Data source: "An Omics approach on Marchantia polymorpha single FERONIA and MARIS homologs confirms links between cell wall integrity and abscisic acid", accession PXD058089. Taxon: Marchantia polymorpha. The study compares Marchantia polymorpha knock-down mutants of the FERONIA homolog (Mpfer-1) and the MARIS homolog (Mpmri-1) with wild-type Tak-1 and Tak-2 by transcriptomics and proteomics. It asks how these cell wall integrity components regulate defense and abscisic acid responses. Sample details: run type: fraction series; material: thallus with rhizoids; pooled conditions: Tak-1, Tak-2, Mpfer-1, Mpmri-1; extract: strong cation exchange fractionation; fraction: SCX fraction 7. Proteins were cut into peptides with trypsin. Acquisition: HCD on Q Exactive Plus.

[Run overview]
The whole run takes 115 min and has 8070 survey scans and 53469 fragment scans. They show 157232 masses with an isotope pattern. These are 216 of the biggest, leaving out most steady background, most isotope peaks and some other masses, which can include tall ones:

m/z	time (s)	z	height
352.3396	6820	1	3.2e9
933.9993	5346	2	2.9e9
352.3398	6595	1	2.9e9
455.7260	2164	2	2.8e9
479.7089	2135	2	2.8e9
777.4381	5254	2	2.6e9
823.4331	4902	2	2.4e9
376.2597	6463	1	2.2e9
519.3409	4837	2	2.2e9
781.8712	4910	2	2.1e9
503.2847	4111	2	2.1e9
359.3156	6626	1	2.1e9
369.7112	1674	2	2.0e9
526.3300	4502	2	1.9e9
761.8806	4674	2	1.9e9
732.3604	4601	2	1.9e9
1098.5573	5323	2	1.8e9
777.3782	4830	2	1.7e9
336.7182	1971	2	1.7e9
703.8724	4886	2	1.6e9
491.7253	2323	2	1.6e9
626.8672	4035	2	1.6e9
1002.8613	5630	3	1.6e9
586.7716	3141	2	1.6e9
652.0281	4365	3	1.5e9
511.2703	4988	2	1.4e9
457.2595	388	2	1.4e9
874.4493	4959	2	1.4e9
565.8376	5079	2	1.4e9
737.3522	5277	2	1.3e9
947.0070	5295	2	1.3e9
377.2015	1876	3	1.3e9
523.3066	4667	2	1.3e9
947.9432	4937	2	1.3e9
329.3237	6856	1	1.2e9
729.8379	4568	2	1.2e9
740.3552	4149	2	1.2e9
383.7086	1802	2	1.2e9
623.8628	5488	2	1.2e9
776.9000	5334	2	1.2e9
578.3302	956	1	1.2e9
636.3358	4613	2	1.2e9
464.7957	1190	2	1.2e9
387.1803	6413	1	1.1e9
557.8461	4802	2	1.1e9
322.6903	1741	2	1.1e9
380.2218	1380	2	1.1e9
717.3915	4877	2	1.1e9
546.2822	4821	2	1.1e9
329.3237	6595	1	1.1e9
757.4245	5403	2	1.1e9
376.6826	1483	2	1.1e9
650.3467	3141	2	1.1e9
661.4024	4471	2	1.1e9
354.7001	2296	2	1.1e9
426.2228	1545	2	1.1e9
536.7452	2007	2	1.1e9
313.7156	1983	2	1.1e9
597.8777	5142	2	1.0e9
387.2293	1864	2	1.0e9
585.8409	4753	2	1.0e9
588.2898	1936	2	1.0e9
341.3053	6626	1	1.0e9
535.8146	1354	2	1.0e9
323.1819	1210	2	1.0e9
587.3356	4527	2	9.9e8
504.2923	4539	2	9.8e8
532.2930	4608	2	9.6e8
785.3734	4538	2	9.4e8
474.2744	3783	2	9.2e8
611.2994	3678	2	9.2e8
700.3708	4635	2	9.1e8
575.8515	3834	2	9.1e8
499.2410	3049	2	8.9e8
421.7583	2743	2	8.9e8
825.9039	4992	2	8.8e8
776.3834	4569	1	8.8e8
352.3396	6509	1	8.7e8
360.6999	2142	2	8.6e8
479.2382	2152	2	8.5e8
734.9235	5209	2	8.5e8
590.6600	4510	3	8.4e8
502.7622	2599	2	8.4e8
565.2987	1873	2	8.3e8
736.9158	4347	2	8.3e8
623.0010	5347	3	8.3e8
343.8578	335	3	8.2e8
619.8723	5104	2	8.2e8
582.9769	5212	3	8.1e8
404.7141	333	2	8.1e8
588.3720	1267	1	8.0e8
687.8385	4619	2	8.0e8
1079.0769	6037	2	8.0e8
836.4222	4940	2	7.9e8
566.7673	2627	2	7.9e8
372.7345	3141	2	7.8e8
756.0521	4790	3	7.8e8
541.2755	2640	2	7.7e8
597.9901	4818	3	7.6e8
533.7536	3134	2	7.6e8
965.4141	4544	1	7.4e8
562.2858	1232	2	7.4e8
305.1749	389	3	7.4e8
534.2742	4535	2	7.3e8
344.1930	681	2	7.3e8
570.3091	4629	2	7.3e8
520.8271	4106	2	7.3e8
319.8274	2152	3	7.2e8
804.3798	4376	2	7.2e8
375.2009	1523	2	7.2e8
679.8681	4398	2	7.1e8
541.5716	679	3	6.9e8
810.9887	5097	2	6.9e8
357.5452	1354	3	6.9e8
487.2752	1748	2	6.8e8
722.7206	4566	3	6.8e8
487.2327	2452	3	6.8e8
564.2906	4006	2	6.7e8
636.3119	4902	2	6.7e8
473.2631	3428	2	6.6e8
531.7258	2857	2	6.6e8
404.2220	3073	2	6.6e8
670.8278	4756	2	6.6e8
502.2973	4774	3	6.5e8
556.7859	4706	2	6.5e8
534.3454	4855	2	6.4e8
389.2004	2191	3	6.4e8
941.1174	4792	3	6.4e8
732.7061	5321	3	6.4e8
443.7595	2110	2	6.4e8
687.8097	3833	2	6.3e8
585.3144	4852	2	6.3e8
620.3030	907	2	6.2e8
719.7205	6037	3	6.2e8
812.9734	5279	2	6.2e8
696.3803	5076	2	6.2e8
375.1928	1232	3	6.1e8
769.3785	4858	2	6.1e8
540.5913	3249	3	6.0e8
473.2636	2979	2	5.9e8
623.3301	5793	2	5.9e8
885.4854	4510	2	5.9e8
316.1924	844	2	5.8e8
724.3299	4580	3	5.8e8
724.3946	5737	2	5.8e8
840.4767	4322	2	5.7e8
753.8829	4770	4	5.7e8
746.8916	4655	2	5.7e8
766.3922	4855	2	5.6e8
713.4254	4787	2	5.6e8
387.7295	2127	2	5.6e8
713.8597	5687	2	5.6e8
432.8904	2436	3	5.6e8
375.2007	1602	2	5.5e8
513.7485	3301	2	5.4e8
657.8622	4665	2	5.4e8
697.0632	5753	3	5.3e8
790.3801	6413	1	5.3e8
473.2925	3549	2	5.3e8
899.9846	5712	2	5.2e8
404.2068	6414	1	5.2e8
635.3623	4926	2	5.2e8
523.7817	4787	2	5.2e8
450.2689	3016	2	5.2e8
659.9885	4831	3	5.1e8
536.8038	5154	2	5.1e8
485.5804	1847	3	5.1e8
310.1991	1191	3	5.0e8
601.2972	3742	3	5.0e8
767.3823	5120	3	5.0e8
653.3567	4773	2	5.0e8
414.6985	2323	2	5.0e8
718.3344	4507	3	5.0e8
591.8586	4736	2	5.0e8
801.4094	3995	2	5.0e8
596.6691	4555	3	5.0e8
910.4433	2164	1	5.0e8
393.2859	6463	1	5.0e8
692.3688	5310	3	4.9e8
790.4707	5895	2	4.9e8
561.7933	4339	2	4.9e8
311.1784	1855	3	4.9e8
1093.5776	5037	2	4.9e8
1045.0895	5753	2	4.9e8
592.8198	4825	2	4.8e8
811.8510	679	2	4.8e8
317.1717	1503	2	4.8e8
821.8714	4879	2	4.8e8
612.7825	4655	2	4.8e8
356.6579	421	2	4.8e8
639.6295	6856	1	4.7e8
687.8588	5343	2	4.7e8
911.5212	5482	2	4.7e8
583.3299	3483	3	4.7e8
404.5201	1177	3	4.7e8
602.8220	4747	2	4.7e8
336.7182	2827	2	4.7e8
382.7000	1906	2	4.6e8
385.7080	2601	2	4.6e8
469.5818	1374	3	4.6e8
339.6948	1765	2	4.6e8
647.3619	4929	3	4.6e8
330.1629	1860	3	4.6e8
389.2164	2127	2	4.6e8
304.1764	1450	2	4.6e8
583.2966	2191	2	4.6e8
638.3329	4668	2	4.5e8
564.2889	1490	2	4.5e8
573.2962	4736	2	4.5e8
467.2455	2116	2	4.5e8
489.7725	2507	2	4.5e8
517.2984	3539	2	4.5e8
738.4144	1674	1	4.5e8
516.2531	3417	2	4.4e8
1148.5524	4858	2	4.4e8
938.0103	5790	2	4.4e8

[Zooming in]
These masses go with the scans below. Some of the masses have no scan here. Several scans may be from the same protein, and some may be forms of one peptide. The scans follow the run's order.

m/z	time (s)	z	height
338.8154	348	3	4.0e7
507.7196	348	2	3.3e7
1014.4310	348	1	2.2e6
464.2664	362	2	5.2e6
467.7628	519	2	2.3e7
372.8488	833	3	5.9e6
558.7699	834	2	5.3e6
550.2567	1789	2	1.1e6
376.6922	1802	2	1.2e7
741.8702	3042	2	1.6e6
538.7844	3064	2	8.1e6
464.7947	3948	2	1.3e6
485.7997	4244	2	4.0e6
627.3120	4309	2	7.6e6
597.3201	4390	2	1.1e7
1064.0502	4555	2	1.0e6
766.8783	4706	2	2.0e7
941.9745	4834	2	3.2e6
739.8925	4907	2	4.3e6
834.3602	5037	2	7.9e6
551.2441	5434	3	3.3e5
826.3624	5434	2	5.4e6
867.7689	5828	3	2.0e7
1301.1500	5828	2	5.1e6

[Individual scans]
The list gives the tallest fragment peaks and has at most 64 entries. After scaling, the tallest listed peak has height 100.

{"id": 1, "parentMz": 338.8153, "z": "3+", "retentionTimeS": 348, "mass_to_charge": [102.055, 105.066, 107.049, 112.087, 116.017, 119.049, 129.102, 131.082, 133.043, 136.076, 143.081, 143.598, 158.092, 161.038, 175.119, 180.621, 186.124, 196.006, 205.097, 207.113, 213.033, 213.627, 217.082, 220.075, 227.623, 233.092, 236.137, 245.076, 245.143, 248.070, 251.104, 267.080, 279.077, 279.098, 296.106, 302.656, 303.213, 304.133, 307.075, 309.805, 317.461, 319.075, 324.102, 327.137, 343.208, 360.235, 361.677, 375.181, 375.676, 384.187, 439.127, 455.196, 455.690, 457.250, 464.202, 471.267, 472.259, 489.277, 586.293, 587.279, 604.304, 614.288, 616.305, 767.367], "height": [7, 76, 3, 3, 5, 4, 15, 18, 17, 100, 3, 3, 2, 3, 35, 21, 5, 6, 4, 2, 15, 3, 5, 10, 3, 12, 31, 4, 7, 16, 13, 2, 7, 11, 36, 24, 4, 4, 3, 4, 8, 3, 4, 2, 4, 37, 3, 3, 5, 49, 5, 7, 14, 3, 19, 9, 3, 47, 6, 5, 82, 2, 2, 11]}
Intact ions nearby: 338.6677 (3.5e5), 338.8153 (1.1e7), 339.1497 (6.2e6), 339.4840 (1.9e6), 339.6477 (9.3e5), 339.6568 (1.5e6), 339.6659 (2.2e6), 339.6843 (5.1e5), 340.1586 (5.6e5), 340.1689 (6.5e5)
Best match: SC[+57.0215]YDEGKR [0.99]
Source protein: UDP-glucuronate decarboxylase (AXG93_812s1140, A0A176VXS0)
Peak identities: 136.076 (imm. Y), 604.304 (y5+), 384.187 (y6++), 489.277 (y4+), 360.235 (y3+), 296.106 (internal C[+57.0215]Y-CO), 175.119 (y1+), 236.137 (y4-H2O++), 302.656 (y5++), 180.621 (y3++), 464.202 (y7++), 133.043 (imm. C(cam)), 248.070 (b2+), 455.690 (y7-NH3++), 251.104 (internal YD-CO), 767.367 (y6+), 279.098 (internal YD), 220.075 (a2+), 471.267 (y4-H2O+), 455.196 (y7-H2O++), 245.143 (y4++), 102.055 (imm. E), 586.293 (y5-H2O+), 439.127 (internal C[+57.0215]YD), 217.082 (internal DE-CO), 587.279 (y5-NH3+), 375.676 (y6-NH3++), 186.124 (internal GK), 303.213 (y2+), 309.805 (y7+++), 245.076 (internal DE), 324.102 (internal C[+57.0215]Y), 343.208 (y3-NH3+), 112.087 (imm. R-NH3), 375.181 (y6-H2O++), 143.598 (y2-NH3++), 158.092 (y1-NH3+)

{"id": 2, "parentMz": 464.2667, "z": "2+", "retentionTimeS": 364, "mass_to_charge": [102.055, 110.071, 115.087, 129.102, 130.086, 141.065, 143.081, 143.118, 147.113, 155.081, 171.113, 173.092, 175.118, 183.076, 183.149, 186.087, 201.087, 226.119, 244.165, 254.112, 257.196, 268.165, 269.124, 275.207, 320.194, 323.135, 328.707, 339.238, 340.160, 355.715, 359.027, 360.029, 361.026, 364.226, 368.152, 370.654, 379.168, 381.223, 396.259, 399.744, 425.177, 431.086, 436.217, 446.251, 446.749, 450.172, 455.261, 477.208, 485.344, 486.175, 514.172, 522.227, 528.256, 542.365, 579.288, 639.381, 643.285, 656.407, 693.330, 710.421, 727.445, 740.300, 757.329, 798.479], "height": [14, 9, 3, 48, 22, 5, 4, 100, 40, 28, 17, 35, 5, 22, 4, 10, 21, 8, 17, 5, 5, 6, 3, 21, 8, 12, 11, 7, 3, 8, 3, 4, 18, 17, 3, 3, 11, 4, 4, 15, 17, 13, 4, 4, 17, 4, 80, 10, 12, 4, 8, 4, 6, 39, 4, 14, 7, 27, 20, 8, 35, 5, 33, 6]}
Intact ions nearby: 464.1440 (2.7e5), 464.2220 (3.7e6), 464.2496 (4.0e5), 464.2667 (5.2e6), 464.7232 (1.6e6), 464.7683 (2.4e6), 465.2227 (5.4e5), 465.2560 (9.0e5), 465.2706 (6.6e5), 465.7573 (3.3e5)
Best match: unidentified

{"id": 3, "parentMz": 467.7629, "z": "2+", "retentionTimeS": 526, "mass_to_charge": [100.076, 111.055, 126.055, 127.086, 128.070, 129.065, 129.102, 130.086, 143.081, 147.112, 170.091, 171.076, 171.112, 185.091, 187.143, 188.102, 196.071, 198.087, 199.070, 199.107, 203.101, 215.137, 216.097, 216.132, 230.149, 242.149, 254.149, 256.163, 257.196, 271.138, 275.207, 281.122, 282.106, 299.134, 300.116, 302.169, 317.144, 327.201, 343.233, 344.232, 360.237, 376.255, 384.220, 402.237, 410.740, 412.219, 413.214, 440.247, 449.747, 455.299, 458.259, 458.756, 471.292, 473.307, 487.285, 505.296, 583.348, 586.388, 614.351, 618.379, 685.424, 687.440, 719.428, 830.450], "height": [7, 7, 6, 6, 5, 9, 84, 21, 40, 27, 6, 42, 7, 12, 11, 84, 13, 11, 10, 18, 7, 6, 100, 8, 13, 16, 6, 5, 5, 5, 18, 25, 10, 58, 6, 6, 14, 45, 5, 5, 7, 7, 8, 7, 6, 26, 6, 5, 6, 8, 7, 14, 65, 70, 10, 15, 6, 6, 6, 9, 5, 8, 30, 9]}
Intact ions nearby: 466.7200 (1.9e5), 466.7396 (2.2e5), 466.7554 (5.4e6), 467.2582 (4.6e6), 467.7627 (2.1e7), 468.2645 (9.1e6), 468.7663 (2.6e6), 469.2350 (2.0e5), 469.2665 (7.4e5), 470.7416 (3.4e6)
Best match: QSTTASVLK [0.30]
Source protein: Uncharacterized protein (AXG93_3893s1310, A0A176WBL4), if the peptide is right
Peak identities: 216.097 (b2+), 129.102 (y1-H2O+), 188.102 (a2+), 299.134 (b3-H2O+), 719.428 (y7+), 147.112 (y1+), 130.086 (y1-NH3+), 317.144 (b3+), 458.756 (prec-H2O++), 198.087 (b2-H2O+), 199.070 (b2-NH3+), 618.379 (y6+), 300.116 (b3-NH3+), 215.137 (y4-NH3++)

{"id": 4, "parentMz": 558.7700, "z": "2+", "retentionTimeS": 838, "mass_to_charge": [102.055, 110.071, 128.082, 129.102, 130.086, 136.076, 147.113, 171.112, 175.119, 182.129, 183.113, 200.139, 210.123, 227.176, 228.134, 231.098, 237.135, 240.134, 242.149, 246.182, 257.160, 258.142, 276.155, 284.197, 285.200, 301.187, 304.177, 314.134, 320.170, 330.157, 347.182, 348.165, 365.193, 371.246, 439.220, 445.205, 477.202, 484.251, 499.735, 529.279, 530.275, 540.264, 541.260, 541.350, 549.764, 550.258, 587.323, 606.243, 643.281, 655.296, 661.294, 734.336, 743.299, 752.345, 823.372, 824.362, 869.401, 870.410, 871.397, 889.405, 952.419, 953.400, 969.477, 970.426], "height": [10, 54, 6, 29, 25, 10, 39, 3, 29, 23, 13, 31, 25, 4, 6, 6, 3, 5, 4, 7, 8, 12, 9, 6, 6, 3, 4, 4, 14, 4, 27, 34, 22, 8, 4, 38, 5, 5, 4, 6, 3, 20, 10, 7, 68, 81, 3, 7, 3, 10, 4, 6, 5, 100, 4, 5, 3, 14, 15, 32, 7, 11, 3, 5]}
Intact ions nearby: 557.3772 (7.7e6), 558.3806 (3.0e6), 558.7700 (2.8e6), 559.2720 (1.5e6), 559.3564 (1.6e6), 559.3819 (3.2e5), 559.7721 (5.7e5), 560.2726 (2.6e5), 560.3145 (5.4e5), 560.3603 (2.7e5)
Best match: QVHPDTYEK [0.99]
Source protein: Uncharacterized protein (AXG93_537s1040, A0A176WE81)
Peak identities: 752.345 (y6+), 550.258 (prec-NH3++), 549.764 (prec-H2O++), 110.071 (imm. H), 147.113 (y1+), 445.205 (y7++), 348.165 (b3-NH3+), 889.405 (y7+), 200.139 (a2+), 129.102 (y1-H2O+), 347.182 (b3-H2O+), 210.123 (b2-H2O+), 130.086 (y1-NH3+), 365.193 (b3+), 540.264 (y4+), 871.397 (y7-H2O+), 258.142 (y2-H2O+), 953.400 (b8-NH3+), 102.055 (imm. E), 136.076 (imm. Y), 655.296 (y5+), 276.155 (y2+), 606.243 (internal PDTYE), 952.419 (b8-H2O+), 734.336 (y6-H2O+), 228.134 (b2+), 970.426 (b8+), 824.362 (b7-NH3+), 477.202 (b8-NH3++), 314.134 (internal PDT), 439.220 (y3+), 823.372 (b7-H2O+), 661.294 (b6-NH3+), 237.135 (internal VH)

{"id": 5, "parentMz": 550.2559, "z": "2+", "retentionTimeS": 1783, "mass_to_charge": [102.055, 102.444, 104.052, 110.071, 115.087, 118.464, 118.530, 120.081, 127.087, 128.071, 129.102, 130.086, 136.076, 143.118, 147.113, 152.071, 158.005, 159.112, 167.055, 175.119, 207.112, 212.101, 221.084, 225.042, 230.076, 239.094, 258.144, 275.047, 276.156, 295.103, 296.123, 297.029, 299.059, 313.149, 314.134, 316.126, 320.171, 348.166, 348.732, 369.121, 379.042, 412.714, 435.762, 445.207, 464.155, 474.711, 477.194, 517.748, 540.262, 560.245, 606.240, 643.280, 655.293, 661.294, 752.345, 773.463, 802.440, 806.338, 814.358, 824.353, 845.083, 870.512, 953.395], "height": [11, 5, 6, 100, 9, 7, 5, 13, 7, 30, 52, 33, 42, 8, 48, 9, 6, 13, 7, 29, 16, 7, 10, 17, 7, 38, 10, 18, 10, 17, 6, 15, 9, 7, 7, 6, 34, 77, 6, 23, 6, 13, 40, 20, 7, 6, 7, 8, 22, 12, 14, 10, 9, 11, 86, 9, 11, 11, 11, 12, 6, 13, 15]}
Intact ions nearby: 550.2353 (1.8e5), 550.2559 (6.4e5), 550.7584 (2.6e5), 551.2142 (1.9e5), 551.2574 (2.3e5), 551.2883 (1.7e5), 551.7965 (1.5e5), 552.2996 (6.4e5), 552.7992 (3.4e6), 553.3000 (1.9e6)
Against scan 4, this peptide measures about 17.03 Da lighter. Recurring here: scan 4's y1+, y2+, y4+, y5+, y6+ and y7++. Moved by the same mass: that scan's b3+ to 348.166, b8+ to 953.395.
Best match: [-17.0265]-QVHPDTYEK [0.99]
Source protein: Uncharacterized protein (AXG93_537s1040, A0A176WE81)
Peak identities: 110.071 (imm. H), 752.345 (y6+), 348.166 (b3+), 129.102 (y1-H2O+), 147.113 (y1+), 136.076 (imm. Y), 320.171 (a3+), 130.086 (y1-NH3+), 540.262 (y4+), 445.207 (y7++), 953.395 (b8+), 606.240 (internal PDTYE), 824.353 (b7+), 560.245 (b5+), 806.338 (b7-H2O+), 102.055 (imm. E), 661.294 (b6+), 258.144 (y2-H2O+), 276.156 (y2+), 643.280 (b6-H2O+), 655.293 (y5+), 314.134 (internal PDT), 477.194 (internal PDTY), 296.123 (internal PDT-H2O)

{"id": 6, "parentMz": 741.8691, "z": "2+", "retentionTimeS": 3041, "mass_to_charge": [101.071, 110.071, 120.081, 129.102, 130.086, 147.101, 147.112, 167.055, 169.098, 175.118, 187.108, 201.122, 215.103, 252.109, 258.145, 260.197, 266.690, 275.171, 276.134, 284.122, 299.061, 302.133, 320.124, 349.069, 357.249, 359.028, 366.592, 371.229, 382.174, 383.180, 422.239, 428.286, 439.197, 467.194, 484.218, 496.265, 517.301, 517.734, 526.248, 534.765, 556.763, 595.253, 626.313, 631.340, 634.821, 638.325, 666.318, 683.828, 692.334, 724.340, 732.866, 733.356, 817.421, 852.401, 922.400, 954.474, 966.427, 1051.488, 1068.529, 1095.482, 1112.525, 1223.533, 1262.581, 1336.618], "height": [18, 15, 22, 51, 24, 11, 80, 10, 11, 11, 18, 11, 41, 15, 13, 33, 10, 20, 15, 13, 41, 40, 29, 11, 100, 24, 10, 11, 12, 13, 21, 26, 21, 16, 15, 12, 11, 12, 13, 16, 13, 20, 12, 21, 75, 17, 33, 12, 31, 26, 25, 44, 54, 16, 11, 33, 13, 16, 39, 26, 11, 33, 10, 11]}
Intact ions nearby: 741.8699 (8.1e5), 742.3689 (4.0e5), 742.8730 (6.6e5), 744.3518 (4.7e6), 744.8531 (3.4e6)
Best match: VDSINHWNEQIK [0.99]
Source protein: Uncharacterized protein (AXG93_537s1040, A0A176WE81)
Peak identities: 147.112 (y1+), 634.821 (y10++), 817.421 (y6+), 129.102 (y1-H2O+), 733.356 (prec-NH3++), 215.103 (b2+), 302.133 (b3+), 1068.529 (y8+), 954.474 (y7+), 260.197 (y2+), 666.318 (b6+), 1223.533 (b10+), 692.334 (y11++), 1095.482 (b9+), 732.866 (prec-H2O++), 130.086 (y1-NH3+), 631.340 (y5+), 101.071 (imm. Q), 187.108 (a2+), 638.325 (a6+), 852.401 (b7+), 1051.488 (y8-NH3+), 534.765 (y8++), 252.109 (internal NH), 110.071 (imm. H), 284.122 (b3-H2O+), 966.427 (b8+), 526.248 (y8-NH3++), 626.313 (y10-NH3++), 683.828 (y11-NH3++), 1336.618 (b11+), 371.229 (y3-NH3+), 201.122 (internal SI), 517.301 (y4+)

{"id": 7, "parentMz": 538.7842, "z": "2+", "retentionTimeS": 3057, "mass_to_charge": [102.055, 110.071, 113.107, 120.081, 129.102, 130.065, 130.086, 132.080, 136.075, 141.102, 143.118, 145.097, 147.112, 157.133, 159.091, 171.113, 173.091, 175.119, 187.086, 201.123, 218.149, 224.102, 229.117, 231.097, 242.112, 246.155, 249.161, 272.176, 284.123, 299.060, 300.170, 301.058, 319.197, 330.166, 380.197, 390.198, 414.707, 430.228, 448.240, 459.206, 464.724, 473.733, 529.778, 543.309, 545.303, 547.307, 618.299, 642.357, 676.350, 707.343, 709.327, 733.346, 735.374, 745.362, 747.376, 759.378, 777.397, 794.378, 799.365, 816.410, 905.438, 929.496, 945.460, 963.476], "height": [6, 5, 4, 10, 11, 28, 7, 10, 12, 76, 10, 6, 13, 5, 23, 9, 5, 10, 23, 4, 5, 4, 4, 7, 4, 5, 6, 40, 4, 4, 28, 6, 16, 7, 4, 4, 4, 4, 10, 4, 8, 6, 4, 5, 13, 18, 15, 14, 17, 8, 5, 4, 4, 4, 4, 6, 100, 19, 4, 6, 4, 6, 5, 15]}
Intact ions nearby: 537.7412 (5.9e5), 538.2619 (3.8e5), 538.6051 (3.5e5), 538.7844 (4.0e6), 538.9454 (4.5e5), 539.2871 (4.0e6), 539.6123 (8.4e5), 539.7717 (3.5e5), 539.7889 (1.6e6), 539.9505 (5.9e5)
Best match: LWTEVETAK [0.99]
Source protein: Uncharacterized protein (AXG93_537s1040, A0A176WE81)
Peak identities: 777.397 (y7+), 272.176 (a2+), 300.170 (b2+), 159.091 (imm. W), 547.307 (y5+), 676.350 (y6+), 319.197 (y3+), 963.476 (y8+), 147.112 (y1+), 129.102 (y1-H2O+), 448.240 (y4+), 231.097 (internal TE), 130.086 (y1-NH3+), 330.166 (y6-NH3++), 145.097 (internal TA-CO), 102.055 (imm. E), 473.733 (y8-NH3++), 945.460 (y8-H2O+), 218.149 (y2+), 173.091 (internal TA), 529.778 (prec-H2O++), 201.123 (y2-NH3+), 430.228 (y4-H2O+), 459.206 (internal TEVE), 229.117 (internal EV), 380.197 (y7-H2O++)

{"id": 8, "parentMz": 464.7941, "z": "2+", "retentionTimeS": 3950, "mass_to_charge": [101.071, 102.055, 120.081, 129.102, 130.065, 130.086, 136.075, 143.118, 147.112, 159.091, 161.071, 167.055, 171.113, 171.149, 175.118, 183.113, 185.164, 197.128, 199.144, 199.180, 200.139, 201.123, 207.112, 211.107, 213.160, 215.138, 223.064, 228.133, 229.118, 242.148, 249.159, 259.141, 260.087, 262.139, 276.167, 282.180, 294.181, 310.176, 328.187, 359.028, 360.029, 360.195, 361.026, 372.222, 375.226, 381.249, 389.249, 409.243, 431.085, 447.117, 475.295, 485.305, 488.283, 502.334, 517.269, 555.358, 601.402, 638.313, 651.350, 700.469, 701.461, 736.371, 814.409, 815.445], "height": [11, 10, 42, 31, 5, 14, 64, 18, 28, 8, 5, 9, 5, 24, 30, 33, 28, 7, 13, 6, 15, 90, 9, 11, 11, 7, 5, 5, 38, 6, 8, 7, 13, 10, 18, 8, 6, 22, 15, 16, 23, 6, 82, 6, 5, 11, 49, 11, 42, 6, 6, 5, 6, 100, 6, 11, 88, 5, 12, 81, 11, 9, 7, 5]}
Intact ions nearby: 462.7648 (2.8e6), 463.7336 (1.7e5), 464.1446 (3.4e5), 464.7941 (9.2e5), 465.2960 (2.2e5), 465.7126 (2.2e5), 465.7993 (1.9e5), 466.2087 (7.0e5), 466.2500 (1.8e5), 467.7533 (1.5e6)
Best match: EVVVLLTR [0.98]
Source protein: 1-phosphatidylinositol 4-kinase (AXG93_461s1110, A0A176VDU4)
Peak identities: 502.334 (y4+), 201.123 (a2+), 601.402 (y5+), 700.469 (y6+), 389.249 (y3+), 229.118 (b2+), 175.118 (y1+), 185.164 (internal VL-CO), 171.149 (internal VV-CO), 310.176 (b3-H2O+), 276.167 (y2+), 328.187 (b3+), 199.144 (internal VV), 211.107 (b2-H2O+), 213.160 (internal VL), 409.243 (b4-H2O+), 102.055 (a1+), 259.141 (y2-NH3+), 197.128 (internal LT-H2O), 215.138 (internal LT), 372.222 (y3-NH3+), 485.305 (y4-NH3+)

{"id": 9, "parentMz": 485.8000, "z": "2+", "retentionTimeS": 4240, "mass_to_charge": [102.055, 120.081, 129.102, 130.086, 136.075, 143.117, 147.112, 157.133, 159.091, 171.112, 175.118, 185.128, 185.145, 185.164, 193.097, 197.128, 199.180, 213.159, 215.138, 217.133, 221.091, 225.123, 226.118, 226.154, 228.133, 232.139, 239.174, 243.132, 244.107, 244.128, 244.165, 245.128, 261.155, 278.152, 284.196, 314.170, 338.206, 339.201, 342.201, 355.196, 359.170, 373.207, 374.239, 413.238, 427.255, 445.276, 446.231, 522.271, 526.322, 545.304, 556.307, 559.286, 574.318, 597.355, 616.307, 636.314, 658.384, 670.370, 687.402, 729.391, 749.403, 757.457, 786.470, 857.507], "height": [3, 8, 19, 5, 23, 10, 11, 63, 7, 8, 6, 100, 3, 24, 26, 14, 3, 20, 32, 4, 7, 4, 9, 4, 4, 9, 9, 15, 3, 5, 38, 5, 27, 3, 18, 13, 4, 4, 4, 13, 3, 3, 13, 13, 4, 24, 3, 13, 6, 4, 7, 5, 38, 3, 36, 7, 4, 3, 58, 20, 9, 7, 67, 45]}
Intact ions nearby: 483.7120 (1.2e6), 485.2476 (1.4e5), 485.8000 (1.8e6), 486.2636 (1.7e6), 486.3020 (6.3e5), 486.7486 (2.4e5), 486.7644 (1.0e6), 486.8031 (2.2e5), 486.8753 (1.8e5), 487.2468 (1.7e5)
Best match: IAVLEALNK [0.99]
Source protein: Protein kinase domain-containing protein (Mp_7g16360, A0AAF6C0B8)
Peak identities: 185.128 (b2+), 786.470 (y7+), 157.133 (a2+), 687.402 (y6+), 857.507 (y8+), 574.318 (y5+), 261.155 (y2+), 445.276 (y4+), 185.164 (internal VL-CO), 213.159 (internal VL), 129.102 (y1-H2O+), 284.196 (b3+), 374.239 (y3+), 314.170 (internal LEA), 147.112 (y1+), 143.117 (internal AV-CO), 171.112 (internal AV), 556.307 (y5-H2O+), 526.322 (b5+), 244.128 (y2-NH3+), 130.086 (y1-NH3+), 342.201 (internal VLE), 228.133 (internal LN), 427.255 (internal LEAL), 597.355 (b6+), 102.055 (imm. E), 670.370 (y6-NH3+)
Probable second peptide in the scan: ELLGWEPK, charge 2, m/z 486.26; its peaks: 243.132 (b2+), 244.165 (y2+), 373.207 (y3+), 413.238 (b4+), 559.286 (y4+), 616.307 (y5+), 729.391 (y6+)

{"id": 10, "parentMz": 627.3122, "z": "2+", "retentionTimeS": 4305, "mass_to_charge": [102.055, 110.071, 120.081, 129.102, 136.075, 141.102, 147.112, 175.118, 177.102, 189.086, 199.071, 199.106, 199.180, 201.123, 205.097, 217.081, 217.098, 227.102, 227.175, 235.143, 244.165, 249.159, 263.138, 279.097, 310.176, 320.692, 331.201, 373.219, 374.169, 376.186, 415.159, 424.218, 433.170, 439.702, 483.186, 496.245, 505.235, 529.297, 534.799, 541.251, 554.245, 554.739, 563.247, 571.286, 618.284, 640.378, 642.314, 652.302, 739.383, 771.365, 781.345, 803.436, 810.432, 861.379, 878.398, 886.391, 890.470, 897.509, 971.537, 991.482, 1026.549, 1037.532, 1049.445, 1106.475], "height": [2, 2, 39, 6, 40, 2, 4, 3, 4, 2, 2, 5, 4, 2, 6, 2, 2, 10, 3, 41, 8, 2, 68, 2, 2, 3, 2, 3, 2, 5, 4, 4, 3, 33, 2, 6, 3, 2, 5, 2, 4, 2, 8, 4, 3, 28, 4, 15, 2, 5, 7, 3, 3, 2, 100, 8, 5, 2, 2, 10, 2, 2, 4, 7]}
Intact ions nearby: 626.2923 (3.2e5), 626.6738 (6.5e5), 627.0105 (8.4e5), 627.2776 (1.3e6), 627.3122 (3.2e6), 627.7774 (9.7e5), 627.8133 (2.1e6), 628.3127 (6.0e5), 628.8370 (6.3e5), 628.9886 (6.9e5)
Best match: VYIPEFESGGR [0.99]
Source protein: Uncharacterized protein (AXG93_537s1040, A0A176WE81)
Peak identities: 878.398 (y8+), 263.138 (b2+), 235.143 (a2+), 136.075 (imm. Y), 120.081 (imm. F), 439.702 (y8++), 652.302 (y6+), 991.482 (y9+), 227.102 (internal PE), 781.345 (y7+), 496.245 (y9++), 199.106 (internal PE-CO), 505.235 (y5+), 175.118 (y1+), 102.055 (imm. E), 199.071 (internal ES-H2O), 861.379 (y8-NH3+), 217.081 (internal ES), 189.086 (internal ES-CO), 374.169 (internal PEF)
Probable second peptide in the scan: FGYDEAFNYK, charge 2, m/z 627.28; its peaks: 147.112 (y1+), 205.097 (b2+), 310.176 (y2+), 424.218 (y3+), 483.186 (b4+), 571.286 (y4+), 771.365 (y6+), 886.391 (y7+), 1106.475 (y9+)

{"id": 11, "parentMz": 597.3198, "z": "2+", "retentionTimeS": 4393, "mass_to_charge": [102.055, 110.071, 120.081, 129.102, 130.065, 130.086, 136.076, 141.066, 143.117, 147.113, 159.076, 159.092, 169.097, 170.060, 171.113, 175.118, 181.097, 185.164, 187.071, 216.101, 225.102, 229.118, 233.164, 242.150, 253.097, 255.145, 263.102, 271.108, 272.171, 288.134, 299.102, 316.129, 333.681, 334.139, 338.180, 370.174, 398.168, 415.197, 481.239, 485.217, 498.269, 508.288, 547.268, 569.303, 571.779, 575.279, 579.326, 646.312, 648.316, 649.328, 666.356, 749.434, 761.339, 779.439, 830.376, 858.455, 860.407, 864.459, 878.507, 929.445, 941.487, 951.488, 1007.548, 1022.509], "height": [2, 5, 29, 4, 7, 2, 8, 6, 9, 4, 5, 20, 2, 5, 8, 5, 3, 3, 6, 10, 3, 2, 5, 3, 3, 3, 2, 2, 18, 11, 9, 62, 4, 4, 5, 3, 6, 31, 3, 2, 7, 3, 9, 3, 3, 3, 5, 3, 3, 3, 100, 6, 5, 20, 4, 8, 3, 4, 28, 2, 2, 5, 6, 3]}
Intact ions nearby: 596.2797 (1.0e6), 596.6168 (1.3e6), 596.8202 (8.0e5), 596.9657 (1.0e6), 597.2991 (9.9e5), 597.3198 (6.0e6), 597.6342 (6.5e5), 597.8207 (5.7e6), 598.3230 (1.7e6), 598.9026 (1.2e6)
Best match: WEVLPAPEPR [0.99]
Source protein: Uncharacterized protein (AXG93_537s1040, A0A176WE81)
Peak identities: 666.356 (y6+), 316.129 (b2+), 415.197 (b3+), 878.507 (y8+), 159.092 (imm. W), 779.439 (y7+), 272.171 (y2+), 288.134 (a2+), 498.269 (y4+), 1007.548 (y9+), 175.118 (y1+), 333.681 (y6++), 569.303 (y5+), 255.145 (y2-NH3+), 481.239 (y4-NH3+), 649.328 (y6-NH3+), 169.097 (internal PA), 229.118 (internal EV), 102.055 (imm. E)
Probable second peptide in the scan: ADFISLHM[+15.9949]PLTPSTDK, charge 3, m/z 596.97; its peaks: 147.113 (y1+), 187.071 (b2+), 334.139 (b3+), 547.268 (y5+), 648.316 (y6+), 858.455 (y8+)

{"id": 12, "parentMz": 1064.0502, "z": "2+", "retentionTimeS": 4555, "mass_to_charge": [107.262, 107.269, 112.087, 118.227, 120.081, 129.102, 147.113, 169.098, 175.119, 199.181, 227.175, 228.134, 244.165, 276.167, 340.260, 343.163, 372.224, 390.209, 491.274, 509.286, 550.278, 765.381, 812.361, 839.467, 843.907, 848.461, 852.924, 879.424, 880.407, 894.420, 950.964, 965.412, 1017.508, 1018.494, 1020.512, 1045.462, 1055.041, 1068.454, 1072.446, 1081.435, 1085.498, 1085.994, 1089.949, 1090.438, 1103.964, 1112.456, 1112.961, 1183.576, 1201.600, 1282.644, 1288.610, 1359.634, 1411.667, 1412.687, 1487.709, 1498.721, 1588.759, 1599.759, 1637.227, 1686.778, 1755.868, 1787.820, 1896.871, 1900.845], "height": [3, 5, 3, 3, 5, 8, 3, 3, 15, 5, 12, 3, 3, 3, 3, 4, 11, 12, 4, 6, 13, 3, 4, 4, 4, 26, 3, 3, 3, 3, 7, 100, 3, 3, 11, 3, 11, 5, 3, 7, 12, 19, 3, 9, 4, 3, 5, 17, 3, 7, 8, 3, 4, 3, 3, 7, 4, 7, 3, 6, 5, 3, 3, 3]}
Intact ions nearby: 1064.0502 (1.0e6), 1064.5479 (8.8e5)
Best match: ILLTSTSEVYGDPLEHPQK [0.99]
Source protein: UDP-glucuronate decarboxylase (AXG93_812s1140, A0A176VXS0)
Peak identities: 848.461 (y7+), 1183.576 (y10+), 227.175 (b2+), 372.224 (y3+), 1020.512 (y9+), 1055.041 (prec-H2O++), 129.102 (y1-H2O+), 1282.644 (y11+), 1599.759 (y14+), 950.964 (y17++), 1498.721 (y13+), 1686.778 (y15+), 509.286 (y4+), 199.181 (a2+), 1755.868 (b16+), 843.907 (y15++), 1411.667 (y12+), 491.274 (y4-H2O+), 147.113 (y1+), 1787.820 (y16+), 894.420 (y16++), 340.260 (b3+)

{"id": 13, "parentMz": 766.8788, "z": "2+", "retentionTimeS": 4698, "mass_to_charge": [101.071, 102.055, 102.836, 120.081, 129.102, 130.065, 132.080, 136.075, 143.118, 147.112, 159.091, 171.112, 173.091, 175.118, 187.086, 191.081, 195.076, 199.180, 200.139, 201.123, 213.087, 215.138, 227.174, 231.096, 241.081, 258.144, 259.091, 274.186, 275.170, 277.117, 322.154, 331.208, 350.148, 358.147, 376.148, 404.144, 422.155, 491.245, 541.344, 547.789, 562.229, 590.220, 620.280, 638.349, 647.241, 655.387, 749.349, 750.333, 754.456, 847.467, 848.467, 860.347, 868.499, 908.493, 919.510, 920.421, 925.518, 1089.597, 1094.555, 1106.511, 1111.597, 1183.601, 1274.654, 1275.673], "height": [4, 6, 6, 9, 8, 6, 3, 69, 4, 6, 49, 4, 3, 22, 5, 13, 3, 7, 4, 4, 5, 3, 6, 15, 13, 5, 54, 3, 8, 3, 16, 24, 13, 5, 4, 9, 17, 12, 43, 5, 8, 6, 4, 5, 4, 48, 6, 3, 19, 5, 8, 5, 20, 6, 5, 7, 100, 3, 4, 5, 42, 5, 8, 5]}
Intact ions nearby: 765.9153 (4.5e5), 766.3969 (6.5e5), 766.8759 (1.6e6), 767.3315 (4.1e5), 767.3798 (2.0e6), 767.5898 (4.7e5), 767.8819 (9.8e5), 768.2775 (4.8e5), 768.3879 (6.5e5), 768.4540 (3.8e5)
Best match: EEYWGNVNPIGVR [0.99]
Source protein: UDP-glucuronate decarboxylase (AXG93_812s1140, A0A176VXS0)
Peak identities: 925.518 (y9+), 136.075 (imm. Y), 259.091 (b2+), 159.091 (imm. W), 655.387 (y6+), 541.344 (y5+), 1111.597 (y10+), 331.208 (y3+), 175.118 (y1+), 868.499 (y8+), 754.456 (y7+), 422.155 (b3+), 322.154 (internal YW-CO), 231.096 (a2+), 350.148 (internal YW), 241.081 (b2-H2O+), 404.144 (b3-H2O+), 1274.654 (y11+), 590.220 (b4-H2O+), 102.055 (a1+), 908.493 (y9-NH3+), 358.147 (internal WGN), 547.789 (y10-NH3++), 860.347 (b7-H2O+), 143.118 (internal IG-CO), 171.112 (internal IG), 647.241 (b5-H2O+), 274.186 (y2+)

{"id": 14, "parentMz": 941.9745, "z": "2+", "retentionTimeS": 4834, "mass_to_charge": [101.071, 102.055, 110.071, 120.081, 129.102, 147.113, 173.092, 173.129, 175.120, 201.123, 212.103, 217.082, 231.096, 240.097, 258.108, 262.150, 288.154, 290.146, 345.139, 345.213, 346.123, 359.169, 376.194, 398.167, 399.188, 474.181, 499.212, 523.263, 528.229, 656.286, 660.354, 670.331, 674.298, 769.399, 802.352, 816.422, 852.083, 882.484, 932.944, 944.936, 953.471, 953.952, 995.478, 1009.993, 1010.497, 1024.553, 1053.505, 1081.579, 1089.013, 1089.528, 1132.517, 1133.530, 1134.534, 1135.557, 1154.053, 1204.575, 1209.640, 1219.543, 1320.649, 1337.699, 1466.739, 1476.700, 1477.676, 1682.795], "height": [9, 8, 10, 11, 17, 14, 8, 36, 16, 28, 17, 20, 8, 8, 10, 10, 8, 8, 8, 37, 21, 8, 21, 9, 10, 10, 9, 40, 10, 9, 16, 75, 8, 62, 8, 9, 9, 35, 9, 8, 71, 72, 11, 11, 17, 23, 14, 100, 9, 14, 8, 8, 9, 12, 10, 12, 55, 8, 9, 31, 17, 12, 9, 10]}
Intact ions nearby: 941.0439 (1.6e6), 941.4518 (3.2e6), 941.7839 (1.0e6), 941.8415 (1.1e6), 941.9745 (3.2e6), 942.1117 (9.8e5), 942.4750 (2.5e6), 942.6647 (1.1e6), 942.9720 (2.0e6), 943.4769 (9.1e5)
Best match: TVSEEQQGAAIVFFNSR [0.90]
Source protein: Uncharacterized protein (AXG93_537s1040, A0A176WE81)
Peak identities: 1081.579 (y10+), 670.331 (y5+), 769.399 (y6+), 1209.640 (y11+), 523.263 (y4+), 173.129 (a2+), 882.484 (y7+), 1337.699 (y12+), 201.123 (b2+), 1024.553 (y9+), 376.194 (y3+), 346.123 (internal SEE), 217.082 (internal SE), 1466.739 (y13+), 175.120 (y1+), 120.081 (imm. F), 262.150 (y2+), 399.188 (b4-H2O+), 474.181 (internal SEEQ), 528.229 (b5-H2O+), 258.108 (internal EQ), 656.286 (b6-H2O+), 101.071 (imm. Q), 674.298 (b6+), 288.154 (b3+), 102.055 (imm. E), 240.097 (internal EQ-H2O), 802.352 (b7+), 359.169 (y3-NH3+)

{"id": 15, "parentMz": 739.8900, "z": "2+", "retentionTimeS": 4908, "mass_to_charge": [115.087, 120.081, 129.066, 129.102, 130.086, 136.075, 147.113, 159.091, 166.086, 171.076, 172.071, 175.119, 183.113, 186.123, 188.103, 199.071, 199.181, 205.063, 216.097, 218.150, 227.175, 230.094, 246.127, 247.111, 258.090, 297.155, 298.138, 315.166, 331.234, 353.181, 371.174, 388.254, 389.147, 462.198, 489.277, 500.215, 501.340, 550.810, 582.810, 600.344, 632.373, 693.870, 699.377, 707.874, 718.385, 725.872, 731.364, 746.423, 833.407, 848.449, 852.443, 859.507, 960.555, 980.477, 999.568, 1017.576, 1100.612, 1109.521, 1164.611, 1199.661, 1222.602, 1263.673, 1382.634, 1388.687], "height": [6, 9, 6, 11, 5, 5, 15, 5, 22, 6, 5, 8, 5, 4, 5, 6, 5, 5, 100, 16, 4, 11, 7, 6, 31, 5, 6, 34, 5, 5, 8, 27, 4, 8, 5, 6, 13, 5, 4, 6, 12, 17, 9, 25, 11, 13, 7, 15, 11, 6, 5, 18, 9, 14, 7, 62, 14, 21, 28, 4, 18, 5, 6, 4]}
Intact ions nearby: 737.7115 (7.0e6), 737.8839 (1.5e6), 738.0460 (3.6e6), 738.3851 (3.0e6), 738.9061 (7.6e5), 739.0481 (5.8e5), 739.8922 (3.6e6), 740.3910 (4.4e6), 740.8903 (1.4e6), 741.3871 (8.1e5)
Best match: TNVM[+15.9949]GTLNMLGLAK [0.99]
Source protein: UDP-glucuronate decarboxylase (AXG93_812s1140, A0A176VXS0)
Peak identities: 216.097 (b2+), 1017.576 (y10+), 315.166 (b3+), 1164.611 (y11+), 388.254 (y4+), 859.507 (y8+), 218.150 (y2+), 147.113 (y1+), 746.423 (y7+), 1100.612 (y11-CH4SO+), 501.340 (y5+), 632.373 (y6+), 129.102 (y1-H2O+), 960.555 (y9+), 462.198 (b4+), 999.568 (y10-H2O+), 298.138 (b3-NH3+), 247.111 (internal VM[+15.9949]), 199.071 (b2-NH3+), 297.155 (b3-H2O+), 205.063 (internal M[+15.9949]G), 1263.673 (y12+), 130.086 (y1-NH3+), 550.810 (y11-CH4SO++), 188.103 (a2+), 331.234 (y3+), 582.810 (y11++)

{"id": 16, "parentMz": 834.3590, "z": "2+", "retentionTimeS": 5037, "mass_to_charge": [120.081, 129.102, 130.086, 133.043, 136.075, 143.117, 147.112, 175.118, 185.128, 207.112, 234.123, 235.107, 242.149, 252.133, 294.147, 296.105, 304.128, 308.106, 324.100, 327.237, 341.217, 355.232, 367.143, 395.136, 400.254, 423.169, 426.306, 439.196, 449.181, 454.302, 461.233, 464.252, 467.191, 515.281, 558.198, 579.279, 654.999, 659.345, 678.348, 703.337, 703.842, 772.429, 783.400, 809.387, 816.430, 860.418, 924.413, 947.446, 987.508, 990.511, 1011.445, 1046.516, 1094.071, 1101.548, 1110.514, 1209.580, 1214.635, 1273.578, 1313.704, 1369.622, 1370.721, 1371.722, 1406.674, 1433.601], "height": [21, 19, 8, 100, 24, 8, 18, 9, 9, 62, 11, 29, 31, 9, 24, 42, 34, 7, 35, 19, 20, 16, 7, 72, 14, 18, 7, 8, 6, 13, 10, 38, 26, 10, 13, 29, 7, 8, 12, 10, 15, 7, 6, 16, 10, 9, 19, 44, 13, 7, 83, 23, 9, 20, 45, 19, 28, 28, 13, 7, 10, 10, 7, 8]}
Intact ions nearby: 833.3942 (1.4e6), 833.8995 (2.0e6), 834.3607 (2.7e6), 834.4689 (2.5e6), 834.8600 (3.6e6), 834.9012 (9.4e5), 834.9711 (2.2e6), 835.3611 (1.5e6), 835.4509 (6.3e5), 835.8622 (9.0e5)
Best match: SFC[+57.0215]YVSDMVDGLM[+15.9949]K [0.99]
Source protein: UDP-glucuronate decarboxylase (AXG93_812s1140, A0A176VXS0)
Peak identities: 133.043 (imm. C(cam)), 1011.445 (y9+), 395.136 (b3+), 207.112 (a2+), 1110.514 (y10+), 947.446 (y9-CH4SO+), 296.105 (internal C[+57.0215]Y-CO), 464.252 (y4+), 324.100 (internal C[+57.0215]Y), 235.107 (b2+), 579.279 (y5+), 1273.578 (y11+), 136.075 (imm. Y), 294.147 (y2+), 1046.516 (y10-CH4SO+), 120.081 (imm. F), 924.413 (y8+), 1209.580 (y11-CH4SO+), 129.102 (y1-H2O+), 147.112 (y1+), 423.169 (internal C[+57.0215]YV), 809.387 (y7+), 400.254 (y4-CH4SO+), 558.198 (b4+), 678.348 (y6+), 515.281 (y5-CH4SO+), 860.418 (y8-CH4SO+), 1433.601 (y12+), 130.086 (y1-NH3+), 308.106 (internal FC[+57.0215]), 367.143 (a3+)
Probable second peptide in the scan: IAGLVLNGNELLDAQK, charge 2, m/z 834.47; its peaks: 185.128 (b2+), 242.149 (b3+), 355.232 (b4+), 454.302 (b5+), 461.233 (y4+), 987.508 (y9+), 1101.548 (y10+), 1214.635 (y11+), 1313.704 (y12+)

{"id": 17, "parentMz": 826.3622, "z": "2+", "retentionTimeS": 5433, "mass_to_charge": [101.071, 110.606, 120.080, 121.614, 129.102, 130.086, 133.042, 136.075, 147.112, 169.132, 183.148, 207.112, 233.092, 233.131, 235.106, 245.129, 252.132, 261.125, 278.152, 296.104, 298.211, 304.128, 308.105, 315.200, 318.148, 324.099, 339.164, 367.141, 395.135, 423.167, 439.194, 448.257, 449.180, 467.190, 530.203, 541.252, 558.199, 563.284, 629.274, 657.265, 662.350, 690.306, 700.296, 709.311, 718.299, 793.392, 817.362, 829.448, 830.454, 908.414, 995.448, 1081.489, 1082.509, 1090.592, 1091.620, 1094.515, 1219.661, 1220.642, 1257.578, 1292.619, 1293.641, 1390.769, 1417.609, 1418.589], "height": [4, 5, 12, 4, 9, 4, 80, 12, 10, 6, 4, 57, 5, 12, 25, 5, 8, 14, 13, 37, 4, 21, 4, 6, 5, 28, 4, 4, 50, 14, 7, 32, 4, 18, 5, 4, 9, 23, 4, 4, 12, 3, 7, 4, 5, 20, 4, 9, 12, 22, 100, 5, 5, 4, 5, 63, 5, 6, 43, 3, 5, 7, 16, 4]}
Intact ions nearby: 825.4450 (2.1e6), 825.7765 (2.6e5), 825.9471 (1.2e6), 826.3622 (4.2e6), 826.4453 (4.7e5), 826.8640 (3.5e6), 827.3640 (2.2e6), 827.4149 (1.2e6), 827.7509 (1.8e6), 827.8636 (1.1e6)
Against scan 16, this peptide measures about 15.99 Da lighter. The peaks in common include that scan's b2+, b3+, b4+ and y1+. Moved by the same mass: scan 16's y2+ to 278.152, y4+ to 448.257, y5+ to 563.284, y6+ to 662.350, y7+ to 793.392.
Best match: SFC[+57.0215]YVSDMVDGLMK [0.99]
Source protein: UDP-glucuronate decarboxylase (AXG93_812s1140, A0A176VXS0)
Peak identities: 995.448 (y9+), 133.042 (imm. C(cam)), 1094.515 (y10+), 207.112 (a2+), 395.135 (b3+), 1257.578 (y11+), 296.104 (internal C[+57.0215]Y-CO), 448.257 (y4+), 324.099 (internal C[+57.0215]Y), 235.106 (b2+), 563.284 (y5+), 908.414 (y8+), 793.392 (y7+), 1417.609 (y12+), 423.167 (internal C[+57.0215]YV), 261.125 (y2-NH3+), 278.152 (y2+), 120.080 (imm. F), 136.075 (imm. Y), 662.350 (y6+), 147.112 (y1+), 558.199 (b4+), 129.102 (y1-H2O+), 700.296 (y12-H2O++), 530.203 (a4+), 245.129 (internal LM), 308.105 (internal FC[+57.0215]), 367.141 (a3+), 709.311 (y12++), 130.086 (y1-NH3+), 629.274 (a5+), 657.265 (b5+)

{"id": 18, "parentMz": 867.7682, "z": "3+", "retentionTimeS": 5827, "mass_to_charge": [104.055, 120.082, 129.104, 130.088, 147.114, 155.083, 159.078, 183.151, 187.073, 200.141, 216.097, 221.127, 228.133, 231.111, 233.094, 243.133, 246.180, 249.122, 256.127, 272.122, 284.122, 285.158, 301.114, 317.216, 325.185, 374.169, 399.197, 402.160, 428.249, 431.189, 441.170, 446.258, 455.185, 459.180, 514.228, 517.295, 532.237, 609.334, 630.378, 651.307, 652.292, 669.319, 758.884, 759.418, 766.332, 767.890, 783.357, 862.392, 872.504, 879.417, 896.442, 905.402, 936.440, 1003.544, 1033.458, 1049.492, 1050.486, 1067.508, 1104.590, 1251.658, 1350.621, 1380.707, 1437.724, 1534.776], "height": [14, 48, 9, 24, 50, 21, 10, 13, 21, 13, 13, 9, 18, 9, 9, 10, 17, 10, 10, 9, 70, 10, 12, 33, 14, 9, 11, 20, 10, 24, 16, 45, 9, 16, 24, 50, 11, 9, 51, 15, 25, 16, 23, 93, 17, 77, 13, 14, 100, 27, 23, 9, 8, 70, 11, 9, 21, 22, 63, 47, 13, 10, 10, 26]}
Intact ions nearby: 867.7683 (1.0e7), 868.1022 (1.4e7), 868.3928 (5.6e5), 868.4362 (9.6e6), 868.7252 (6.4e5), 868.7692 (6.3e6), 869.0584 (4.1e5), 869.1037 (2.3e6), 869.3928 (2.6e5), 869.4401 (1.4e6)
Best match: GENTGPINIGNPGEFTMLELAEAVK [0.99]
Source protein: UDP-glucuronate decarboxylase (AXG93_812s1140, A0A176VXS0)
Peak identities: 872.504 (y8+), 759.418 (y7+), 767.890 (y14++), 1003.544 (y9+), 284.122 (internal PGE), 1104.590 (y10+), 630.378 (y6+), 517.295 (y5+), 147.114 (y1+), 120.082 (imm. F), 1251.658 (y11+), 446.258 (y4+), 317.216 (y3+), 879.417 (b9-NH3+), 1534.776 (y14+), 652.292 (b7-NH3+), 130.088 (y1-NH3+), 431.189 (a5+), 896.442 (b9+), 758.884 (y14-H2O++), 1067.508 (b11+), 187.073 (b2+), 1050.486 (b11-NH3+), 402.160 (b4+), 228.133 (internal IN), 246.180 (y2+), 766.332 (b8-NH3+), 669.319 (b7+), 459.180 (b5+), 441.170 (b5-H2O+), 651.307 (b7-H2O+), 325.185 (internal PIN), 104.055 (imm. M), 783.357 (b8+), 1350.621 (b14+), 216.097 (internal NT), 301.114 (b3+), 532.237 (internal PGEFT), 399.197 (internal NIGN), 249.122 (internal FT), 159.078 (a2+), 256.127 (internal TGP), 243.133 (internal LE), 1380.707 (y12+), 1437.724 (y13+), 428.249 (y4-H2O+), 272.122 (internal AEA), 1049.492 (b11-H2O+), 231.111 (internal FT-H2O), 233.094 (internal TM), 374.169 (internal MLE), 609.334 (internal PINIGN), 221.127 (internal FT-CO), 936.440 (b10-NH3+)

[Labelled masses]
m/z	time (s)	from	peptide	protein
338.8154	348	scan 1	SC[+57.0215]YDEGKR	UDP-glucuronate decarboxylase (A0A176VXS0)
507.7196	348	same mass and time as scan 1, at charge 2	SC[+57.0215]YDEGKR	UDP-glucuronate decarboxylase (A0A176VXS0)
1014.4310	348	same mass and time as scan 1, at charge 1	SC[+57.0215]YDEGKR	UDP-glucuronate decarboxylase (A0A176VXS0)
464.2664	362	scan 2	no label	-
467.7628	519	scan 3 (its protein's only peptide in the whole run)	QSTTASVLK (only a guess)	Uncharacterized protein (A0A176WBL4), if the peptide is right (rests on one peptide)
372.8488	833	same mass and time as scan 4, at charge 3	QVHPDTYEK	Uncharacterized protein (A0A176WE81)
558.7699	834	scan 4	QVHPDTYEK	Uncharacterized protein (A0A176WE81)
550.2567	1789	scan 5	[-17.0265]-QVHPDTYEK	Uncharacterized protein (A0A176WE81)
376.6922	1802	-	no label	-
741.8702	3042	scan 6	VDSINHWNEQIK	Uncharacterized protein (A0A176WE81)
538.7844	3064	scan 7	LWTEVETAK	Uncharacterized protein (A0A176WE81)
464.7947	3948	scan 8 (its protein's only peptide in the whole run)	EVVVLLTR	1-phosphatidylinositol 4-kinase (A0A176VDU4) (rests on one peptide)
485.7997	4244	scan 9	IAVLEALNK	Protein kinase domain-containing protein (A0AAF6C0B8)
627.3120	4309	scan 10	VYIPEFESGGR	Uncharacterized protein (A0A176WE81)
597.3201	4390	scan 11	WEVLPAPEPR	Uncharacterized protein (A0A176WE81)
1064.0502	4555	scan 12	ILLTSTSEVYGDPLEHPQK	UDP-glucuronate decarboxylase (A0A176VXS0)
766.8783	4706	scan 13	EEYWGNVNPIGVR	UDP-glucuronate decarboxylase (A0A176VXS0)
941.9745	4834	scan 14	TVSEEQQGAAIVFFNSR	Uncharacterized protein (A0A176WE81)
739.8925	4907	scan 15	TNVM[+15.9949]GTLNMLGLAK	UDP-glucuronate decarboxylase (A0A176VXS0)
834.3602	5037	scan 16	SFC[+57.0215]YVSDMVDGLM[+15.9949]K	UDP-glucuronate decarboxylase (A0A176VXS0)
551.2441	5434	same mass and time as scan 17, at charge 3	SFC[+57.0215]YVSDMVDGLMK	UDP-glucuronate decarboxylase (A0A176VXS0)
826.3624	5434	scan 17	SFC[+57.0215]YVSDMVDGLMK	UDP-glucuronate decarboxylase (A0A176VXS0)
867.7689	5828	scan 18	GENTGPINIGNPGEFTMLELAEAVK	UDP-glucuronate decarboxylase (A0A176VXS0)
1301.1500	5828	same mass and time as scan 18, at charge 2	GENTGPINIGNPGEFTMLELAEAVK	UDP-glucuronate decarboxylase (A0A176VXS0)

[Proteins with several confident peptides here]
- Scans 1, 12, 13, 15, 16, 17 and 18: 6 peptides of UDP-glucuronate decarboxylase (AXG93_812s1140, A0A176VXS0). These scans cover residues 123-136, 142-181, 243-256 and 260-284 of its 347 residues.
- Scans 4, 5, 6, 7, 10, 11 and 14: 6 peptides of Uncharacterized protein (AXG93_537s1040, A0A176WE81). These scans cover residues 216-224, 237-245, 283-294, 307-323, 341-350 and 611-621 of its 757 residues.